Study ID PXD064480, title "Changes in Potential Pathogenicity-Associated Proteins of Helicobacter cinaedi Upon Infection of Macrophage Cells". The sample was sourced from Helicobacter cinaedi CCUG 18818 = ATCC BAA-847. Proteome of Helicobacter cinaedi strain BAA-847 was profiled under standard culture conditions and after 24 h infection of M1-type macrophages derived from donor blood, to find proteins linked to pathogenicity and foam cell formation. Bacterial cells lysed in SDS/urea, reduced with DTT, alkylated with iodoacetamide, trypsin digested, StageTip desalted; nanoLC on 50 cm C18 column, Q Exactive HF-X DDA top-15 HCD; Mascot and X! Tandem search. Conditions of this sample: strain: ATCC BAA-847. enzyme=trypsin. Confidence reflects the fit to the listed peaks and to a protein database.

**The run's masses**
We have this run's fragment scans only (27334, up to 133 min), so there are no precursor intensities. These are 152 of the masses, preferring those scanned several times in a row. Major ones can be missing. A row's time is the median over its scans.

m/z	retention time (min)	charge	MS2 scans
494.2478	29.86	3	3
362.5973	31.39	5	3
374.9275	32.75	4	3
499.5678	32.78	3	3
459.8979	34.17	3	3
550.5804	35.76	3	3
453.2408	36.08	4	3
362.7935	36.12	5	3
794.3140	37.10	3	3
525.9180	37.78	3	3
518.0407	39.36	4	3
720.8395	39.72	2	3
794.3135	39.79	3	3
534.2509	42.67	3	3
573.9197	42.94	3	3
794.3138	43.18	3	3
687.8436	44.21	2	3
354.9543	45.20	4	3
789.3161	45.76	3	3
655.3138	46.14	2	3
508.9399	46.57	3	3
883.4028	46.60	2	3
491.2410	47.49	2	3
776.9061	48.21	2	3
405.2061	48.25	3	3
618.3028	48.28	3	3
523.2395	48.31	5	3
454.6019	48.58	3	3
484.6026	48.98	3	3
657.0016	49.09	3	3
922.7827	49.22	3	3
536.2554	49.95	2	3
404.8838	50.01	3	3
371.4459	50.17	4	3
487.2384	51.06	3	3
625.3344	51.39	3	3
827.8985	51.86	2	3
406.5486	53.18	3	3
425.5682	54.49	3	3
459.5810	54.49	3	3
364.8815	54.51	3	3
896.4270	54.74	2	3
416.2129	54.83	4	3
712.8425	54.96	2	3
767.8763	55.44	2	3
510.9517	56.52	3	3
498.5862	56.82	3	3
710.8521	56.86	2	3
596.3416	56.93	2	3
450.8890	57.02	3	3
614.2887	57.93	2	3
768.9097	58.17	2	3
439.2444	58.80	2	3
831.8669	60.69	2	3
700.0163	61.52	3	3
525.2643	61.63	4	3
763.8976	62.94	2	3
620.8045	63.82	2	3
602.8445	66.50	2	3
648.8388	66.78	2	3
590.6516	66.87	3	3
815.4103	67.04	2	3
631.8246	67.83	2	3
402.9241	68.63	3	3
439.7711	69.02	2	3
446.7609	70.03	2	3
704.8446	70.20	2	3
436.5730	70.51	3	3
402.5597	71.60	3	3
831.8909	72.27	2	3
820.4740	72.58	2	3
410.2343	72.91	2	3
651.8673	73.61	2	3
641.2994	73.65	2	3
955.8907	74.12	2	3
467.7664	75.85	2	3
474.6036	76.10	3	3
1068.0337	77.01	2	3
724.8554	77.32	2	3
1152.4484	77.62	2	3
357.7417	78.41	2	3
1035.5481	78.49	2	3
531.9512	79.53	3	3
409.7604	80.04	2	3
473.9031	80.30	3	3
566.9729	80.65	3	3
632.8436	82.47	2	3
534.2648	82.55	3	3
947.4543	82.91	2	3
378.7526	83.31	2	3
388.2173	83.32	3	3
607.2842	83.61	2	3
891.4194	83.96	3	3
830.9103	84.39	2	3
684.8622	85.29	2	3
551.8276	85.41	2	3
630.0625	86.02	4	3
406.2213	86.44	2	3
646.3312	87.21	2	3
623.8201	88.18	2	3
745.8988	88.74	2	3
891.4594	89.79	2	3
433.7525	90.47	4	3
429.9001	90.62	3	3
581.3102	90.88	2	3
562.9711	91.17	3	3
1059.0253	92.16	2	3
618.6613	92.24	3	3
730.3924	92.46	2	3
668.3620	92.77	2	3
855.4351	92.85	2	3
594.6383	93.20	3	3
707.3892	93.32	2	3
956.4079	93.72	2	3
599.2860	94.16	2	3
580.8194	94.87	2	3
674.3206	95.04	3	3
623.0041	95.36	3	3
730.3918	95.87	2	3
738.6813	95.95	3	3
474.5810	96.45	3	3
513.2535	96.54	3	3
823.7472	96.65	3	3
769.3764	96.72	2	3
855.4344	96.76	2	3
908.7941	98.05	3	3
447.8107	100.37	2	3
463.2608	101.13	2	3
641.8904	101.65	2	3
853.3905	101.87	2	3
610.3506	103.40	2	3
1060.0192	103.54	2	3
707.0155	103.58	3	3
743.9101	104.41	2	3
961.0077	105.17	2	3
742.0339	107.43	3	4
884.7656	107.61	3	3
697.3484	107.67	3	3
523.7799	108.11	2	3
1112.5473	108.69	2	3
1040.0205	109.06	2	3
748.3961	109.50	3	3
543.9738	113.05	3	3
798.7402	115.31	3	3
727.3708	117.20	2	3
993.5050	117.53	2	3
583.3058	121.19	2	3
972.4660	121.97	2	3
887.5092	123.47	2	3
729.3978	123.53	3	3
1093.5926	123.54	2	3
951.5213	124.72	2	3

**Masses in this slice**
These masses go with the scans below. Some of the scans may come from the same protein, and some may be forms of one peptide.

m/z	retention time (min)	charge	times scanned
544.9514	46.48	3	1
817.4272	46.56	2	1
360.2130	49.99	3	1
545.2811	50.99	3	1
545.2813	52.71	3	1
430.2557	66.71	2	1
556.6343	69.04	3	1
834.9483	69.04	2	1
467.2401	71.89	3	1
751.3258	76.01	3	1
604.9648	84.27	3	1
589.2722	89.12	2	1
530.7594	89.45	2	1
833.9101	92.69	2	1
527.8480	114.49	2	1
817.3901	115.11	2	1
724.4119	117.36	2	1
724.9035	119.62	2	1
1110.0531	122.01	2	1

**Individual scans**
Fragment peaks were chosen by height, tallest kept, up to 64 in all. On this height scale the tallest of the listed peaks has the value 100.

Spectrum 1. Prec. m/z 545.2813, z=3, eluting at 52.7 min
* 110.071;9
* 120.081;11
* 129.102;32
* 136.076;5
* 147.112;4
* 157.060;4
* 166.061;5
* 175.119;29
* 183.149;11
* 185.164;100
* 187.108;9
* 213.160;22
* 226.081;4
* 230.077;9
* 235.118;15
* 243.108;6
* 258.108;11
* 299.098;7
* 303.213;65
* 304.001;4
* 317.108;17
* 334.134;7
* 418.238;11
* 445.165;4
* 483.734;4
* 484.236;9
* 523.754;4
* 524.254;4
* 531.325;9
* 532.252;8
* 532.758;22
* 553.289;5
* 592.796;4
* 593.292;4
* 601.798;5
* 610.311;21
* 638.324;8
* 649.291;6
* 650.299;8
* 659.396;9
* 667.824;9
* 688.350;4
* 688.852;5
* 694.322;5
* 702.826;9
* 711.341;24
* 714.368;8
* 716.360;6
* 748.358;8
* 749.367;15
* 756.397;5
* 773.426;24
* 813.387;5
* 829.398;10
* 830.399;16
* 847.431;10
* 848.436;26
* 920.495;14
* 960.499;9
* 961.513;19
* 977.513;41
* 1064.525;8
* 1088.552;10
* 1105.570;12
Sequences that fit: {"LVSN(+0.98)NQGFNQIDKR": 0.95}
Source protein: Type II restriction endonuclease (HCBAA847_0473, A0AAI8MLI5)
Fragment annotation: y1 (175.12) | y2 (303.21) | y3 (418.24) | y4 (531.33) | y6 (773.43) | y7 (920.50) | y8 (977.51) | y9 (1105.57) | y9^2+ (553.29) | y10^2+ (610.31) | y11^2+ (667.82) | y12^2+ (711.34) | b2 (213.16) | y6-NH3 (756.40) | y9-NH3 (1088.55) | y10-NH3^2+ (601.80) | y12-NH3^2+ (702.83) | a2 (185.16) | int. VS (187.11) | int. N(+0.98)N (230.08) | int. NQ (243.11) | int. SN(+0.98)N-H2O (299.10) | int. SN(+0.98)N (317.11) | int. SN(+0.98)NQ (445.17) | Imm-F (120.08)

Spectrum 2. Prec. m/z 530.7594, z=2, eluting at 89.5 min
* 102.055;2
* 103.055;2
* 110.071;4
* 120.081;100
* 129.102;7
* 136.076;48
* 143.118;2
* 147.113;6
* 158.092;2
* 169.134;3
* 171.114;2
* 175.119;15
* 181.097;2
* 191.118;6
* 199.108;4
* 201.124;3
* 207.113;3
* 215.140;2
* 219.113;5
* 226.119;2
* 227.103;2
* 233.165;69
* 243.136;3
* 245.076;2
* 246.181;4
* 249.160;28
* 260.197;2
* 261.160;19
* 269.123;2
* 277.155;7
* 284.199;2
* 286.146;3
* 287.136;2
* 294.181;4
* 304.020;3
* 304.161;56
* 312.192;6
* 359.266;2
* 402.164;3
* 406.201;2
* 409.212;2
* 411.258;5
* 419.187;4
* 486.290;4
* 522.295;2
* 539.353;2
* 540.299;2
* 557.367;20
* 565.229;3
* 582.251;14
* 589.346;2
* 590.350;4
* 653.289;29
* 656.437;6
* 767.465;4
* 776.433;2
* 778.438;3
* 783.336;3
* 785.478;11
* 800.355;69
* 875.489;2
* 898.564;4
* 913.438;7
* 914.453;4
Sequences that fit: {"FLFAYDER": 0.99}
Source protein: L-aspartate oxidase (nadB, A0AAI8MNY0)
Fragment annotation: y1 (175.12) | y2 (304.16) | y3 (419.19) | y4 (582.25) | y5 (653.29) | y6 (800.36) | y7 (913.44) | b2 (261.16) | y1-NH3 (158.09) | y2-NH3 (287.14) | y3-NH3 (402.16) | y4-NH3 (565.23) | y6-NH3 (783.34) | a2 (233.17) | int. FA-CO (191.12) | int. FA (219.11) | int. DE (245.08) | Imm-E (102.06) | Imm-F (120.08) | Imm-Y (136.08)
Looks chimeric with: YLEVPTIVK (2+), giving y1 (147.11) | y2 (246.18) | b2 (277.16) | y3 (359.27) | y5 (557.37) | y6 (656.44) | y7 (785.48) | y8 (898.56)

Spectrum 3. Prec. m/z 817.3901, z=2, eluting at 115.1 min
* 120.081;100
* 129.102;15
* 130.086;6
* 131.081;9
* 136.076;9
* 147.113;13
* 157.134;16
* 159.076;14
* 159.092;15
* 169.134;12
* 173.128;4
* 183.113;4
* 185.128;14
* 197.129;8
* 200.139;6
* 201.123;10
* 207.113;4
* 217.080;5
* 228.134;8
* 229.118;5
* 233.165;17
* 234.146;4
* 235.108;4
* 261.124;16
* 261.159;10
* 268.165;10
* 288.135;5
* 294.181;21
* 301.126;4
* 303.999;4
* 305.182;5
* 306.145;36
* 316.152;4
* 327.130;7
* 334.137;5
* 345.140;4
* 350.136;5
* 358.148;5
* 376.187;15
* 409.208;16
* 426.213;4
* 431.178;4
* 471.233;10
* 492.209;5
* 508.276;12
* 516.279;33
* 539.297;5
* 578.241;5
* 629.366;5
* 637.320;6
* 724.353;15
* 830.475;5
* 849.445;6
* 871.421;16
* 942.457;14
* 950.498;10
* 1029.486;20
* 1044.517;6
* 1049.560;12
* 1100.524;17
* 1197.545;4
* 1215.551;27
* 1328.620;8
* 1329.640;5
Sequences that fit: {"SAFLDASAFSEVDFK": 0.99}
Source protein: L-aspartate oxidase (nadB, A0AAI8MNY0)
Fragment annotation: y1 (147.11) | y2 (294.18) | y3 (409.21) | y4 (508.28) | y5 (637.32) | y6 (724.35) | y7 (871.42) | y8 (942.46) | y9 (1029.49) | y10 (1100.52) | y11 (1215.55) | b2 (159.08) | b3 (306.15) | y1-H2O (129.10) | y1-NH3 (130.09) | y11-H2O (1197.55) | b3-H2O (288.14) | a2 (131.08) | int. LD-CO (201.12) | int. FS-CO (207.11) | int. SE (217.08) | int. LD (229.12) | int. FL-CO (233.17) | int. FS (235.11) | int. FL (261.16) | int. SEV (316.15) | int. DASA (345.14) | int. FLD (376.19) | int. SEVD (431.18) | Imm-F (120.08)

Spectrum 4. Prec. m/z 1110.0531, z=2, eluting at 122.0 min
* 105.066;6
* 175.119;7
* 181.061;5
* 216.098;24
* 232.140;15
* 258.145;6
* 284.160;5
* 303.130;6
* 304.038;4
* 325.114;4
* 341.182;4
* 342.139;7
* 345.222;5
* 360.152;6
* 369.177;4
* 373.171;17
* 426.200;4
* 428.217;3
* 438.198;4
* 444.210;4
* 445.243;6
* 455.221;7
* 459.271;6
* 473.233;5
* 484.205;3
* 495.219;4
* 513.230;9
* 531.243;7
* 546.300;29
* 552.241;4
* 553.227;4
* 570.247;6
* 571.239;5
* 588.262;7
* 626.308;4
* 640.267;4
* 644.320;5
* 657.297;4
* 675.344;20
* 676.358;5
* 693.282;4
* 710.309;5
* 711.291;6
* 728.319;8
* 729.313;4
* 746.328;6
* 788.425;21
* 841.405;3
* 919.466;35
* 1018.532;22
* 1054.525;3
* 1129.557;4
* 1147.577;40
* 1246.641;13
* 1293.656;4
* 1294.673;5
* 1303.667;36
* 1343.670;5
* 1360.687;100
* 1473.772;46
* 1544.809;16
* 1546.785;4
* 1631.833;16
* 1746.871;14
Sequences that fit: {"SQSGLDSALGGVEVMLESNIGR": 0.99}
Source protein: L-aspartate oxidase (nadB, A0AAI8MNY0)
Fragment annotation: y1 (175.12) | y2 (232.14) | y3 (345.22) | y4 (459.27) | y5 (546.30) | y6 (675.34) | y7 (788.43) | y8 (919.47) | y9 (1018.53) | y10 (1147.58) | y11 (1246.64) | y12 (1303.67) | y13 (1360.69) | y14 (1473.77) | y15 (1544.81) | y16 (1631.83) | y17 (1746.87) | b2 (216.10) | b3 (303.13) | b4 (360.15) | b5 (473.23) | b6 (588.26) | b8 (746.33) | y10-H2O (1129.56) | y13-NH3 (1343.67) | b4-H2O (342.14) | b5-H2O (455.22) | b6-H2O (570.25) | b6-NH3 (571.24) | b8-H2O (728.32) | b9-H2O (841.41) | b12-H2O (1054.53) | a5 (445.24) | int. SGL (258.15) | int. SGLD (373.17) | int. LESN (444.21)

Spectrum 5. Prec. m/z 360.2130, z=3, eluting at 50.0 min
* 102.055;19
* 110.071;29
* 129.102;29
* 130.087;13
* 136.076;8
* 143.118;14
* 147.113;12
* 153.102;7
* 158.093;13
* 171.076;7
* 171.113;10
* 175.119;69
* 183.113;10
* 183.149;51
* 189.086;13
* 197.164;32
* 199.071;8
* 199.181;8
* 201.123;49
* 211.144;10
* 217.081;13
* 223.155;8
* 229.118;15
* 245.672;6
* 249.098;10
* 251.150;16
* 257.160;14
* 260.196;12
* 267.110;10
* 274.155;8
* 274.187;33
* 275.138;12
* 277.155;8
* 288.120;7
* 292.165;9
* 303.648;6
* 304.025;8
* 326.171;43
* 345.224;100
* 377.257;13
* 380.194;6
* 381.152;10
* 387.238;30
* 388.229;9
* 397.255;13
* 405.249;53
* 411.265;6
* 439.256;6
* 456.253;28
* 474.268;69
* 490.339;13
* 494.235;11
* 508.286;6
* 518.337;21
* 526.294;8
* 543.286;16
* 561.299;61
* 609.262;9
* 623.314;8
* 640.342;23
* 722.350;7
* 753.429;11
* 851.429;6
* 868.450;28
Sequences that fit: {"KYLISEAVR": 0.99}
Source protein: L-aspartate oxidase (nadB, A0AAI8MNY0)
Fragment annotation: y1 (175.12) | y2 (274.19) | y3 (345.22) | y4 (474.27) | y5 (561.30) | b2 (292.17) | b3 (405.25) | b4 (518.34) | y1-NH3 (158.09) | y2-NH3 (257.16) | y4-H2O (456.25) | y5-H2O (543.29) | b2-H2O (274.16) | b2-NH3 (275.14) | b3-H2O (387.24) | a3 (377.26) | a4 (490.34) | int. AV-CO (143.12) | int. AV (171.11) | int. IS-H2O (183.11) | int. SE-CO (189.09) | int. SE-H2O (199.07) | int. IS (201.12) | int. SE (217.08) | int. YL (277.16) | int. SEA (288.12) | Imm-E (102.06) | Imm-Y (136.08)
Looks chimeric with: PIDLNEHLK (3+), giving y1 (147.11) | b2 (211.14) | y2 (260.20) | b3 (326.17) | y3 (397.26) | b4 (439.26) | y4 (526.29) | y5 (640.34) | y6 (753.43) | y7 (868.45)

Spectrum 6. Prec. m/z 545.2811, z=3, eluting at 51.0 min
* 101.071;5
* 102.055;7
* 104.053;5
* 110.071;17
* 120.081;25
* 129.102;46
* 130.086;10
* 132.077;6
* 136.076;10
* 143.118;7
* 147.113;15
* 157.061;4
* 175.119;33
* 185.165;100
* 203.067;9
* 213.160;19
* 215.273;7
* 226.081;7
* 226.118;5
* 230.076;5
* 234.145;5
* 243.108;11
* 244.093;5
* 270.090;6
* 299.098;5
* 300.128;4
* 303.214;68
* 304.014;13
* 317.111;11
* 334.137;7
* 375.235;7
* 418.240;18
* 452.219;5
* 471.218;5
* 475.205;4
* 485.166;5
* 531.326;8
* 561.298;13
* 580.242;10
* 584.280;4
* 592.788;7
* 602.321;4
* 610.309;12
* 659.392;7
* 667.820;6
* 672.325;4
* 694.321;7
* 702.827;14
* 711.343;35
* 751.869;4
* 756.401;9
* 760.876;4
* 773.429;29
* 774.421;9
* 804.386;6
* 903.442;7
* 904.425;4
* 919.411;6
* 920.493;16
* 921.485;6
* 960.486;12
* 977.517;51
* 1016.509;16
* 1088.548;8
Same precursor as scan 1, but 2 min earlier. Recurring here: that scan's y3, y4, y6, y7, y8, y10^2+, y11^2+ and y12^2+.
Sequences that fit: {"LVSN(+0.98)NQGFNQIDKR": 0.90, "LVSNN(+0.98)QGFNQIDKR": 0.05}
Same sequence; the site is what is uncertain.
Source protein: Type II restriction endonuclease (HCBAA847_0473, A0AAI8MLI5)
Fragment annotation under the best match: y1 (175.12) | y2 (303.21) | y3 (418.24) | y4 (531.33) | y5 (659.39) | y6 (773.43) | y7 (920.49) | y8 (977.52) | y10^2+ (610.31) | y11^2+ (667.82) | y12^2+ (711.34) | y13^2+ (760.88) | b2 (213.16) | y6-NH3 (756.40) | y8-NH3 (960.49) | y9-NH3 (1088.55) | y12-NH3^2+ (702.83) | y13-H2O^2+ (751.87) | a2 (185.17) | int. SN(+0.98) (203.07) | int. N(+0.98)N (230.08) | int. NQ (243.11) | int. SN(+0.98)N-H2O (299.10) | int. NQG (300.13) | int. SN(+0.98)N (317.11) | int. NQID (471.22) | Imm-Q (101.07) | Imm-F (120.08)

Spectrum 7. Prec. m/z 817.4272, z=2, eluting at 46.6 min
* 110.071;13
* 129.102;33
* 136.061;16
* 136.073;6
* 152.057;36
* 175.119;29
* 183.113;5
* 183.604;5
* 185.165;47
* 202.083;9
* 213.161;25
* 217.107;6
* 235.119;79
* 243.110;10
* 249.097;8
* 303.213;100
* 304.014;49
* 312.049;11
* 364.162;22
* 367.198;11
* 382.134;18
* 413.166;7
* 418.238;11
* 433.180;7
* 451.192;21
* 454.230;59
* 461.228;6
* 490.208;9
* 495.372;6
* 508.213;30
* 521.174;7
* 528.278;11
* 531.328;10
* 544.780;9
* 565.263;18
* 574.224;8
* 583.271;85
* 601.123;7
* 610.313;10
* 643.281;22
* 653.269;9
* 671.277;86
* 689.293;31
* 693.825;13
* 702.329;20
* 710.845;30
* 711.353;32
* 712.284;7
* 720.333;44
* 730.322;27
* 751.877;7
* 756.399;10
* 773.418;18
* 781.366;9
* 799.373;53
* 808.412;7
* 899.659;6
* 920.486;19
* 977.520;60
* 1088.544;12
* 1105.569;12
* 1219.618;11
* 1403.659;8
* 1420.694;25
Sequences that fit: {"LVSNNQGFNQIDKR selected as M+1": 0.99}
Source protein: Type II restriction endonuclease (HCBAA847_0473, A0AAI8MLI5)
Fragment annotation: y1 (175.12) | y2 (303.21) | y3 (418.24) | y4 (531.33) | y6 (773.42) | y7 (920.49) | y8 (977.52) | y9 (1105.57) | y10 (1219.62) | y10^2+ (610.31) | y12 (1420.69) | y12^2+ (710.85) | b2 (213.16) | b5 (528.28) | y6-NH3 (756.40) | y9-NH3 (1088.54) | y9-NH3^2+ (544.78) | y12-NH3 (1403.66) | y12-NH3^2+ (702.33) | y13-NH3^2+ (751.88) | a2 (185.17) | precursor-NH3^2+ (808.41) | y12^2+ isotope (711.35)

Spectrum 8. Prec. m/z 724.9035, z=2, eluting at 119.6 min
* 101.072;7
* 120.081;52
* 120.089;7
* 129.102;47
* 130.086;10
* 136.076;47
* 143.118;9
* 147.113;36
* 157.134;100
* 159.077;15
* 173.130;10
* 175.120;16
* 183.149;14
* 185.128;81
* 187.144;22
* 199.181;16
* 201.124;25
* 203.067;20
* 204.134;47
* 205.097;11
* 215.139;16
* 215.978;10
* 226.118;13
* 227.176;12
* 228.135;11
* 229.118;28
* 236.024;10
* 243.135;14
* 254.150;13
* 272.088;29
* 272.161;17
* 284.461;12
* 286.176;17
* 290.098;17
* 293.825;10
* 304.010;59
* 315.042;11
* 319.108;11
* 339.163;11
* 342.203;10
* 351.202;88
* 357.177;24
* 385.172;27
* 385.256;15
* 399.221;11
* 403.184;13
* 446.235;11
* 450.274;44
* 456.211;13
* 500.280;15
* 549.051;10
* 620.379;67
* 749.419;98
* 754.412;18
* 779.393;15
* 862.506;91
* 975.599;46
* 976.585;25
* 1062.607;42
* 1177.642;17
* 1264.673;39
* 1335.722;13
Sequences that fit: {"LASN(+0.98)SLLEGLVFGK": 0.99}
Source protein: L-aspartate oxidase (nadB, A0AAI8MNY0)
Fragment annotation: y1 (147.11) | y2 (204.13) | y3 (351.20) | y4 (450.27) | y6 (620.38) | y7 (749.42) | y8 (862.51) | y9 (975.60) | y10 (1062.61) | y11 (1177.64) | y12 (1264.67) | y13 (1335.72) | b2 (185.13) | b3 (272.16) | y1-H2O (129.10) | y1-NH3 (130.09) | b3-H2O (254.15) | b5-H2O (456.21) | a2 (157.13) | int. AS (159.08) | int. SL-CO (173.13) | int. LL-CO (199.18) | int. SL (201.12) | int. SN(+0.98) (203.07) | int. FG (205.10) | int. LE-CO (215.14) | int. LL (227.18) | int. LE (243.14) | int. SN(+0.98)S-H2O (272.09) | int. SN(+0.98)S (290.10) | int. EGLV (399.22) | int. SN(+0.98)SL (403.18) | Imm-F (120.08)

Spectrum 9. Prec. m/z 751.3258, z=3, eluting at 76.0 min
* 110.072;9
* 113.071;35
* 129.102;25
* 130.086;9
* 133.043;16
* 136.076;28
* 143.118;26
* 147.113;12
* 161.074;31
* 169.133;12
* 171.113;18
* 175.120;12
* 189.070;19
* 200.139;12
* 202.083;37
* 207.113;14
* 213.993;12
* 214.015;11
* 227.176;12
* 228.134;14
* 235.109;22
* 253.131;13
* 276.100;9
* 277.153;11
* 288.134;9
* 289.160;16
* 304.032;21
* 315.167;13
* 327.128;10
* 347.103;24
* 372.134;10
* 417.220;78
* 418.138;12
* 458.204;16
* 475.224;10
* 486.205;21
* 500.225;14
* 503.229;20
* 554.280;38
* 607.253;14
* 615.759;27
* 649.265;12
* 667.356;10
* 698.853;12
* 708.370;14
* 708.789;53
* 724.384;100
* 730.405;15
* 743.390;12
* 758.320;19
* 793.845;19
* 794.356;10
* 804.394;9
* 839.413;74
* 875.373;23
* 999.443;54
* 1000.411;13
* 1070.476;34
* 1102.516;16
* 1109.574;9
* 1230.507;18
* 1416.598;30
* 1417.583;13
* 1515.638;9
Sequences that fit: {"GMSNLYAVGEC(+57.02)AC(+57.02)N(+0.98)GLHGANR": 0.99}
Source protein: L-aspartate oxidase (nadB, A0AAI8MNY0)
Fragment annotation: y1 (175.12) | y2 (289.16) | y4 (417.22) | y5 (554.28) | y6 (667.36) | y7 (724.38) | y8 (839.41) | y9 (999.44) | y9^2+ (500.23) | y10 (1070.48) | y11 (1230.51) | y11^2+ (615.76) | y13^2+ (708.79) | y14 (1515.64) | y14^2+ (758.32) | y15^2+ (793.85) | y16^2+ (875.37) | b2 (189.07) | b3 (276.10) | b5 (503.23) | y11-NH3^2+ (607.25) | b4-H2O (372.13) | b5-NH3 (486.21) | b6-NH3 (649.27) | a2 (161.07) | int. AV-CO (143.12) | int. AV (171.11) | int. NL-CO (200.14) | int. SN (202.08) | int. YA-CO (207.11) | int. NL (228.13) | int. YA (235.11) | int. LY (277.15) | int. SNL (315.17) | int. GEC(+57.02) (347.10) | int. GEC(+57.02)A (418.14) | Imm-H (110.07) | Imm-C(cam) (133.04) | Imm-Y (136.08)

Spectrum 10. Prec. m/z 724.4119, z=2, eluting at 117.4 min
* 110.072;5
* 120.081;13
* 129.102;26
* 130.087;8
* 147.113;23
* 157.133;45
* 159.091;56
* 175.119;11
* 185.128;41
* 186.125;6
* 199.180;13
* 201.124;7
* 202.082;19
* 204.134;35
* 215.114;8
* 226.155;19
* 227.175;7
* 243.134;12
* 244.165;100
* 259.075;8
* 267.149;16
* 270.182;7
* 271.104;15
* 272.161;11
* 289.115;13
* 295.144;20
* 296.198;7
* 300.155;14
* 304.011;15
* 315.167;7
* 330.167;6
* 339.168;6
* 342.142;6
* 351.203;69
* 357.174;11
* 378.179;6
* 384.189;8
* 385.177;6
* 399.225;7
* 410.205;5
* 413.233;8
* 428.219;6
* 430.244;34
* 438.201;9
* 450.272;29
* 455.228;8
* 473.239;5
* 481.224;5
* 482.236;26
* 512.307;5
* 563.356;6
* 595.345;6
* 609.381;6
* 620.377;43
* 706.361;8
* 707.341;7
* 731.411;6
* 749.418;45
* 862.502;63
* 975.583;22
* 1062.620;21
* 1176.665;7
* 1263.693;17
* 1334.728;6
Against scan 8, this peptide measures about 0.98 Da lighter. Recurring here: scan 8's y2, y3, y4, y6, y7, y8, y9 and y10. Moved by the same mass: scan 8's y11 to 1176.67, y12 to 1263.69, y13 to 1334.73.
Sequences that fit: {"LASNSLLEGLVFGK": 0.99}
Source protein: L-aspartate oxidase (nadB, A0AAI8MNY0)
Fragment annotation: y1 (147.11) | y2 (204.13) | y3 (351.20) | y4 (450.27) | y5 (563.36) | y6 (620.38) | y7 (749.42) | y8 (862.50) | y9 (975.58) | y10 (1062.62) | y11 (1176.67) | y12 (1263.69) | y13 (1334.73) | b2 (185.13) | b3 (272.16) | b5 (473.24) | y1-H2O (129.10) | y1-NH3 (130.09) | y2-H2O (186.13) | y7-H2O (731.41) | b5-H2O (455.23) | a2 (157.13) | a3 (244.17) | int. LL-CO (199.18) | int. SL (201.12) | int. SN (202.08) | int. LL (227.18) | int. LE (243.13) | int. GLV (270.18) | int. SNS-H2O (271.10) | int. SNS (289.12) | int. LEG (300.16) | int. NSL (315.17) | int. EGLV (399.23) | Imm-F (120.08)

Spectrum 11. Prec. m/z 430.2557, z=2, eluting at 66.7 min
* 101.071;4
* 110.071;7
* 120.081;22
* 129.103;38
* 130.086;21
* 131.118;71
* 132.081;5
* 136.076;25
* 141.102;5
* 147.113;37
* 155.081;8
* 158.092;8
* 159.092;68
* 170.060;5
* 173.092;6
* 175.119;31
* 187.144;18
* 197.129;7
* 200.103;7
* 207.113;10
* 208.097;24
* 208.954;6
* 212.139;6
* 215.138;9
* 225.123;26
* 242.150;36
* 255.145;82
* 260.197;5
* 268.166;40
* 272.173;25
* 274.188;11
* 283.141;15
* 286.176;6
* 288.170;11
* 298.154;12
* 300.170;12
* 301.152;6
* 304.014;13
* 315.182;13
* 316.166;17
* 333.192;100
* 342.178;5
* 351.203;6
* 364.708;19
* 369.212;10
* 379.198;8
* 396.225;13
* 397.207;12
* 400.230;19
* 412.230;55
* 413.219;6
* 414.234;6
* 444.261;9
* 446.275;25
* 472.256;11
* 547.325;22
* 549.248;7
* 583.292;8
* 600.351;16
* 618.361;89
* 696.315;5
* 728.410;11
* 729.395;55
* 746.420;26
Sequences that fit: {"LQATLWK": 0.99}
Source protein: L-aspartate oxidase (nadB, A0AAI8MNY0)
Fragment annotation: y1 (147.11) | y2 (333.19) | y3 (446.28) | y4 (547.33) | y5 (618.36) | y6 (746.42) | b2 (242.15) | b4 (414.23) | y1-H2O (129.10) | y1-NH3 (130.09) | y2-H2O (315.18) | y2-NH3 (316.17) | y5-H2O (600.35) | y6-H2O (728.41) | y6-NH3 (729.40) | y6-H2O^2+ (364.71) | b2-NH3 (225.12) | b4-H2O (396.23) | b4-NH3 (397.21) | int. AT-H2O (155.08) | int. AT (173.09) | int. TL-CO (187.14) | int. TL-H2O (197.13) | int. QA (200.10) | int. TL (215.14) | int. ATL-H2O (268.17) | int. QAT-H2O (283.14) | int. ATL (286.18) | int. LW (300.17) | int. QAT (301.15) | int. ATLW (472.26) | Imm-Q (101.07) | Imm-W (159.09)

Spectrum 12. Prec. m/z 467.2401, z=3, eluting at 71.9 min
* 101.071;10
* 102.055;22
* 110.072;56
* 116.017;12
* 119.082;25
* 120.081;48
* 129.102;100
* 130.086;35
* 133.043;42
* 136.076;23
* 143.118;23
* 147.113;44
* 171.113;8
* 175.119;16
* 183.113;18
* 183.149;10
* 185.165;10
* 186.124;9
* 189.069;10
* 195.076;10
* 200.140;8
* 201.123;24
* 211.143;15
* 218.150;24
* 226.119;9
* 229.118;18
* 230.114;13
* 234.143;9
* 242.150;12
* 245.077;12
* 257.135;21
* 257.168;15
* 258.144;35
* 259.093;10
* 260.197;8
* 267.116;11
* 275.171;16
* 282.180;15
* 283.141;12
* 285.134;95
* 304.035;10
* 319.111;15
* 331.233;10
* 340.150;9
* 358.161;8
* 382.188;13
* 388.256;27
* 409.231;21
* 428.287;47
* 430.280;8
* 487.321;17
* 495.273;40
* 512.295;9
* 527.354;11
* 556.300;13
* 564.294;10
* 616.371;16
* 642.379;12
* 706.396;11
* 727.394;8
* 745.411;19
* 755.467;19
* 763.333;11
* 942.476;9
Sequences that fit: {"HFPLC(+57.02)EEVLQK": 0.99}
Source protein: L-aspartate oxidase (nadB, A0AAI8MNY0)
Fragment annotation: y1 (147.11) | y2 (275.17) | y3 (388.26) | y4 (487.32) | y5 (616.37) | y6 (745.41) | b2 (285.13) | b3 (382.19) | b4 (495.27) | y1-H2O (129.10) | y1-NH3 (130.09) | y2-NH3 (258.14) | y6-H2O (727.39) | a2 (257.14) | int. EEV-H2O (340.15) | int. EEV (358.16) | Imm-Q (101.07) | Imm-E (102.06) | Imm-H (110.07) | Imm-F (120.08) | Imm-C(cam) (133.04)

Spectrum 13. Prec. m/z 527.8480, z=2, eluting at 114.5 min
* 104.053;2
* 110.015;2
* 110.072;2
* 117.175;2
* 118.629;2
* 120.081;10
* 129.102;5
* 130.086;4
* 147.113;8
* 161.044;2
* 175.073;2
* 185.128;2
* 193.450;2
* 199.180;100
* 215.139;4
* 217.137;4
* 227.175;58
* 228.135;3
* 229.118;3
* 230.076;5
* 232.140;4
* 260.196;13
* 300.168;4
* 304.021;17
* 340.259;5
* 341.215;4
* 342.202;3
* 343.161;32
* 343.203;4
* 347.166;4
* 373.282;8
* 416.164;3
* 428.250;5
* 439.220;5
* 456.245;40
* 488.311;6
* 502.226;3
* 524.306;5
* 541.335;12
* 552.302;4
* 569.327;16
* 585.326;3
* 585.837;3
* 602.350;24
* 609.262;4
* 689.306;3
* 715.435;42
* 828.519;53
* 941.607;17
Sequences that fit: {"ILILNDILK": 0.99}
Source protein: Type II restriction endonuclease (HCBAA847_0473, A0AAI8MLI5)
Fragment annotation: y1 (147.11) | y2 (260.20) | y3 (373.28) | y4 (488.31) | y5 (602.35) | y6 (715.44) | y7 (828.52) | y8 (941.61) | b2 (227.18) | b3 (340.26) | y1-H2O (129.10) | y1-NH3 (130.09) | y5-NH3 (585.33) | a2 (199.18) | int. LN (228.14) | int. DI (229.12) | int. ND (230.08) | int. DIL (342.20) | int. LND (343.16) | int. ILND (456.25)

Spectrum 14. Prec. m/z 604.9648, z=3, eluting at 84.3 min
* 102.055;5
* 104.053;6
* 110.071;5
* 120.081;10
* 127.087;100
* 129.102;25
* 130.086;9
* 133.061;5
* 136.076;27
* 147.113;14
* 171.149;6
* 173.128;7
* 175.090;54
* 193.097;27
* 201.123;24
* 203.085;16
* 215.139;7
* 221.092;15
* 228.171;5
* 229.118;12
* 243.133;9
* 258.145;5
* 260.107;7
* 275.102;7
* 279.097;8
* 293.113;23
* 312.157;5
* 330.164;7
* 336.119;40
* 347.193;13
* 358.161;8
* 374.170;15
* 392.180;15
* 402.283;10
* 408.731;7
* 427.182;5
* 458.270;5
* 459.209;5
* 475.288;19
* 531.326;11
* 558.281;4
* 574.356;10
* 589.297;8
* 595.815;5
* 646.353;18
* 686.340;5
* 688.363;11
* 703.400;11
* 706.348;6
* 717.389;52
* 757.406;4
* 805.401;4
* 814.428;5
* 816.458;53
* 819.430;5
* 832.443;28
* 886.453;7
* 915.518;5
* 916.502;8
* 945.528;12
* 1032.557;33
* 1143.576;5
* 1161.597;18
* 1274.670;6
Sequences that fit: {"AMGYDLESIEEVKAEK selected as M+1": 0.99}
Source protein: Type II restriction endonuclease (HCBAA847_0473, A0AAI8MLI5)
Fragment annotation: y1 (147.11) | y3 (347.19) | y4 (475.29) | y5 (574.36) | y6 (703.40) | y7 (832.44) | y8 (945.53) | y9 (1032.56) | y10 (1161.60) | y14^2+ (805.40) | b2 (203.09) | b3 (260.11) | y1-H2O (129.10) | y1-NH3 (130.09) | y2-H2O (258.15) | y3-NH3 (330.16) | y7-H2O (814.43) | a2 (175.09) | int. GYD (336.12) | int. DLE (358.16) | int. YDL (392.18) | int. ESIE (459.21) | Imm-E (102.06) | Imm-M (104.05) | Imm-Y (136.08)

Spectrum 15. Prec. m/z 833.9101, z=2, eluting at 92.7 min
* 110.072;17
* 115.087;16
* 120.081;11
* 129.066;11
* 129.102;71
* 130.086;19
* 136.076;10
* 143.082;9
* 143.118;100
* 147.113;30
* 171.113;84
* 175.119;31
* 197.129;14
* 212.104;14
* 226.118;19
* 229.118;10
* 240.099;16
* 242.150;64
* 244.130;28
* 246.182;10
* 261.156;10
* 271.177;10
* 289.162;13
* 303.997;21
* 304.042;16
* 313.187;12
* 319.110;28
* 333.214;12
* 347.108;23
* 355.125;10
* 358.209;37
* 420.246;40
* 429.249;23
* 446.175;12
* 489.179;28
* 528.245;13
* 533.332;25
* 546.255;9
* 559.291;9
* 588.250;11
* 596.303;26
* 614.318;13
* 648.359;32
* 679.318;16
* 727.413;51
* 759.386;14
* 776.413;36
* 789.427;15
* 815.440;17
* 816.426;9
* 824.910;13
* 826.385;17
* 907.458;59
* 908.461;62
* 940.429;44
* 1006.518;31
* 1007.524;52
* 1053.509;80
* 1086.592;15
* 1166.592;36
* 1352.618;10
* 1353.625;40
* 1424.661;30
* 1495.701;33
Sequences that fit: {"EQDKILNFFNENR": 0.99}
Source protein: Type II restriction endonuclease (HCBAA847_0473, A0AAI8MLI5)
Fragment annotation: y1 (175.12) | y2 (289.16) | y5 (679.32) | y6 (826.39) | y7 (940.43) | y8 (1053.51) | y9 (1166.59) | b5 (614.32) | b2-H2O (240.10) | b3-H2O (355.13) | b5-H2O (596.30) | b9-H2O^2+ (559.29) | precursor-H2O^2+ (824.91) | Imm-F (120.08)

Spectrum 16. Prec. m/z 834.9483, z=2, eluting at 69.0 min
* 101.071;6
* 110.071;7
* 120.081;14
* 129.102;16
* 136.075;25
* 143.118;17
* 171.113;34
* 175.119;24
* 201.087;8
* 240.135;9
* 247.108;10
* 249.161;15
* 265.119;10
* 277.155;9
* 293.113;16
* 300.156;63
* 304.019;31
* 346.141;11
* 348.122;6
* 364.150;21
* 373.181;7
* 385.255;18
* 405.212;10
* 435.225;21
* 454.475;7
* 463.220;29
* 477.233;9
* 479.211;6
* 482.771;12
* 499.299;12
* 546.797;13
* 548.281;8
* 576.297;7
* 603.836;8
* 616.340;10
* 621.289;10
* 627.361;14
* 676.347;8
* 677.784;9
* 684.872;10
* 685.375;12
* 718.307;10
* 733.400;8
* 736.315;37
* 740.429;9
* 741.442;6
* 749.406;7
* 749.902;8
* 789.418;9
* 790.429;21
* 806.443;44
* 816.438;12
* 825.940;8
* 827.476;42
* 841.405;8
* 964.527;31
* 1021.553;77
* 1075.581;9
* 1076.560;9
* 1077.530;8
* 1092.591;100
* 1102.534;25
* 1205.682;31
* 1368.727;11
Sequences that fit: {"VAEYIAGHSIQNPIR selected as M+1": 0.99}
Source protein: L-aspartate oxidase (nadB, A0AAI8MNY0)
Fragment annotation: y1 (175.12) | y3 (385.26) | y4 (499.30) | y5 (627.36) | y6 (740.43) | y7 (827.48) | y8 (964.53) | y8^2+ (482.77) | y9 (1021.55) | y10 (1092.59) | y10^2+ (546.80) | y11 (1205.68) | y12 (1368.73) | y12^2+ (684.87) | y13^2+ (749.41) | b2 (171.11) | b3 (300.16) | b4 (463.22) | b5 (576.30) | b8 (841.41) | y10-NH3 (1075.58) | y12-NH3^2+ (676.35) | a2 (143.12) | a4 (435.23) | precursor-NH3^2+ (825.94) | int. AE (201.09) | int. YI-CO (249.16) | int. EY-CO (265.12) | int. YI (277.16) | int. EY (293.11) | int. AEY-H2O (346.14) | int. AEY (364.15) | int. YIAG (405.21) | int. AEYI (477.23) | Imm-Q (101.07) | Imm-H (110.07) | Imm-Y (136.08) | y12^2+ isotope (685.38) | y13^2+ isotope (749.90)

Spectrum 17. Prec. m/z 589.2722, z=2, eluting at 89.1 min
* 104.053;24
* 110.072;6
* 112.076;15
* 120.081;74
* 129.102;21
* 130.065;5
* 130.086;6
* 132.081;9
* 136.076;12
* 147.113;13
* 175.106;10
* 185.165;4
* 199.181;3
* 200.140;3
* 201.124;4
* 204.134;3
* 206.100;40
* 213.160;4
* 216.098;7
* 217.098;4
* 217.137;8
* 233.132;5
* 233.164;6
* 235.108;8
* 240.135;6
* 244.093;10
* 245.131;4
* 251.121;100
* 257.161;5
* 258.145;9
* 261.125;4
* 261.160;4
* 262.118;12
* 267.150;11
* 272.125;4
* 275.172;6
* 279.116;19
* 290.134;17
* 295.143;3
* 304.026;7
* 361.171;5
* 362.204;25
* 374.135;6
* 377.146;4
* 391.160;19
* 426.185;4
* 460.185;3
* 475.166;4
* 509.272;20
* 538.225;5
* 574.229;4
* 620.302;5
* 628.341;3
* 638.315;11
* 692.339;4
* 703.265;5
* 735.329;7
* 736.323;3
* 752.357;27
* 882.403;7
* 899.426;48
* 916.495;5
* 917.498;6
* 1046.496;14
Sequences that fit: {"MFFNEFSQK": 0.99}
Source protein: Type II restriction endonuclease (HCBAA847_0473, A0AAI8MLI5)
Fragment annotation: y1 (147.11) | y2 (275.17) | y3 (362.20) | y4 (509.27) | y5 (638.32) | y6 (752.36) | y7 (899.43) | y8 (1046.50) | b2 (279.12) | b3 (426.19) | y1-H2O (129.10) | y1-NH3 (130.09) | y2-H2O (257.16) | y2-NH3 (258.15) | y5-H2O (620.30) | y6-NH3 (735.33) | y7-NH3 (882.40) | a2 (251.12) | int. SQ (216.10) | int. FS-H2O (217.10) | int. FS (235.11) | int. NE (244.09) | int. FN (262.12) | int. FF-CO (267.15) | int. FF (295.14) | int. FNE (391.16) | Imm-M (104.05) | Imm-F (120.08)

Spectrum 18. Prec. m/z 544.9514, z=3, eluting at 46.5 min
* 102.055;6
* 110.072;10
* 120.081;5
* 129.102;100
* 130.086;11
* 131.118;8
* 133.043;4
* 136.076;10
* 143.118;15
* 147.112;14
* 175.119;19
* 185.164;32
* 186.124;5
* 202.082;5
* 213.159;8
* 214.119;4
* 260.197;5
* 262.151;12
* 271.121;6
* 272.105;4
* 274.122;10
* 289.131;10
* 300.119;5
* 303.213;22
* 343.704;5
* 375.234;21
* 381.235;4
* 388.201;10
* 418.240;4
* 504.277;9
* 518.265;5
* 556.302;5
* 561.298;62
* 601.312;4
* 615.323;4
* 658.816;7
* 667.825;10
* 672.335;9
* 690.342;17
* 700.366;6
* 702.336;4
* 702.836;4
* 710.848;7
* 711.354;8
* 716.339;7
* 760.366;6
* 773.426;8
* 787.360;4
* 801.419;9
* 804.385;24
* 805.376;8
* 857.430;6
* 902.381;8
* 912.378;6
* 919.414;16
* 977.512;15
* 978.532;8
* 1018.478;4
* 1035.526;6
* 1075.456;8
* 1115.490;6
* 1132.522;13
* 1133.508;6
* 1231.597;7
Compared with scan 6, the neutral mass is about 0.99 Da lighter. Recurring here: that scan's b2, y1, y2, y3, y6 and y8. Shifted by that mass, divided by the ion's charge: scan 6's y12^2+ to 710.85.
Sequences that fit: {"LVSNNQGFNQIDKR": 0.90}
Source protein: Type II restriction endonuclease (HCBAA847_0473, A0AAI8MLI5)
Fragment annotation: y1 (175.12) | y2 (303.21) | y3 (418.24) | y6 (773.43) | y8 (977.51) | y12^2+ (710.85) | b2 (213.16) | y10-H2O^2+ (601.31) | y11-NH3^2+ (658.82) | y12-NH3^2+ (702.34) | a2 (185.16) | Imm-F (120.08) | y12-NH3^2+ isotope (702.84) | y12^2+ isotope (711.35)
Looks chimeric with: IC(+57.02)KVNVDNEGELSR (3+), giving y2 (262.15) | b2 (274.12) | y3 (375.23) | y4 (504.28) | y5 (561.30) | b5 (615.32) | y6 (690.34) | y7 (804.39) | y8 (919.41) | y9 (1018.48) | y10 (1132.52)

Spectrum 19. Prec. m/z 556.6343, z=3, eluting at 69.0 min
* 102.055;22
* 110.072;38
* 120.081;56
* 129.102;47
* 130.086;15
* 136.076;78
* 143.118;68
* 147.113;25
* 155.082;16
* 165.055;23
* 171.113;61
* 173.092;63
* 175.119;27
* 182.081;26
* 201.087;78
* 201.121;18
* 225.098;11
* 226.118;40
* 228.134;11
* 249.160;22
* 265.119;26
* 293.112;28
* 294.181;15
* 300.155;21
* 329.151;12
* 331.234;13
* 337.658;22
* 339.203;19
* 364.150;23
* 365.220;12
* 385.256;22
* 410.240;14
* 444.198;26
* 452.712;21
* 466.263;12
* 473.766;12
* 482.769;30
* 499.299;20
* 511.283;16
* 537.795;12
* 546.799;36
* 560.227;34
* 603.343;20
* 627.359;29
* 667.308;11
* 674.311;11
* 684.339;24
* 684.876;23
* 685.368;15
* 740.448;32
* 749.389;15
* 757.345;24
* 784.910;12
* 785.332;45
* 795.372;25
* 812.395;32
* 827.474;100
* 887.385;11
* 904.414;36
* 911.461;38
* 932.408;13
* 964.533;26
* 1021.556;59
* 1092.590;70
Sequences that fit: {"VAEYIAGHSIQNPIR": 0.99}
Source protein: L-aspartate oxidase (nadB, A0AAI8MNY0)
Fragment annotation: y1 (175.12) | y3 (385.26) | y4 (499.30) | y5 (627.36) | y6 (740.45) | y7 (827.47) | y8 (964.53) | y8^2+ (482.77) | y9 (1021.56) | y9^2+ (511.28) | y10 (1092.59) | y10^2+ (546.80) | y11^2+ (603.34) | y12^2+ (684.88) | y13^2+ (749.39) | y14^2+ (784.91) | b2 (171.11) | b3 (300.16) | y8-H2O^2+ (473.77) | y10-H2O^2+ (537.80) | a2 (143.12) | int. AE-CO (173.09) | int. AE (201.09) | int. SI (201.12) | int. HS (225.10) | int. EY-CO (265.12) | int. EY (293.11) | int. AEY (364.15) | Imm-E (102.06) | Imm-H (110.07) | Imm-Y (136.08)

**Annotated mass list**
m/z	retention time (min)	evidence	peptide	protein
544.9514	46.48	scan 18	LVSNNQGFNQIDKR	Type II restriction endonuclease (A0AAI8MLI5)
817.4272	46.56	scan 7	LVSNNQGFNQIDKR selected as M+1	Type II restriction endonuclease (A0AAI8MLI5)
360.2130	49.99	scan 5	KYLISEAVR	nadB
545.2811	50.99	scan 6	LVSN(+0.98)NQGFNQIDKR (site uncertain)	Type II restriction endonuclease (A0AAI8MLI5)
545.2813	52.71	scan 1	LVSN(+0.98)NQGFNQIDKR	Type II restriction endonuclease (A0AAI8MLI5)
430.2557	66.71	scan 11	LQATLWK	nadB
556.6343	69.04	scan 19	VAEYIAGHSIQNPIR	nadB
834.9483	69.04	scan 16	VAEYIAGHSIQNPIR selected as M+1	nadB
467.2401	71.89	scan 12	HFPLC(+57.02)EEVLQK	nadB
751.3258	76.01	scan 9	GMSNLYAVGEC(+57.02)AC(+57.02)N(+0.98)GLHGANR	nadB
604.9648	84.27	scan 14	AMGYDLESIEEVKAEK selected as M+1	Type II restriction endonuclease (A0AAI8MLI5)
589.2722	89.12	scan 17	MFFNEFSQK	Type II restriction endonuclease (A0AAI8MLI5)
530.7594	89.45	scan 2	FLFAYDER	nadB
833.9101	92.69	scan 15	EQDKILNFFNENR	Type II restriction endonuclease (A0AAI8MLI5)
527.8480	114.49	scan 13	ILILNDILK	Type II restriction endonuclease (A0AAI8MLI5)
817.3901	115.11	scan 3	SAFLDASAFSEVDFK	nadB
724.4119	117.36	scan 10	LASNSLLEGLVFGK	nadB
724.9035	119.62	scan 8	LASN(+0.98)SLLEGLVFGK	nadB
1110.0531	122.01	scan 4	SQSGLDSALGGVEVMLESNIGR	nadB

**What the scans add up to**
- Scans 1, 6, 7, 13, 14, 15, 17 and 18: 5 peptides of Type II restriction endonuclease (HCBAA847_0473, A0AAI8MLI5). These scans cover residues 40-55, 87-100 and 139-169 of its 249 residues.
- Scans 2, 3, 4, 5, 8, 9, 10, 11, 12, 16 and 19: 9 peptides of L-aspartate oxidase (nadB, A0AAI8MNY0). These scans cover residues 140-146, 235-243, 257-264, 287-301, 346-380, 382-407 and 430-451 of its 481 residues.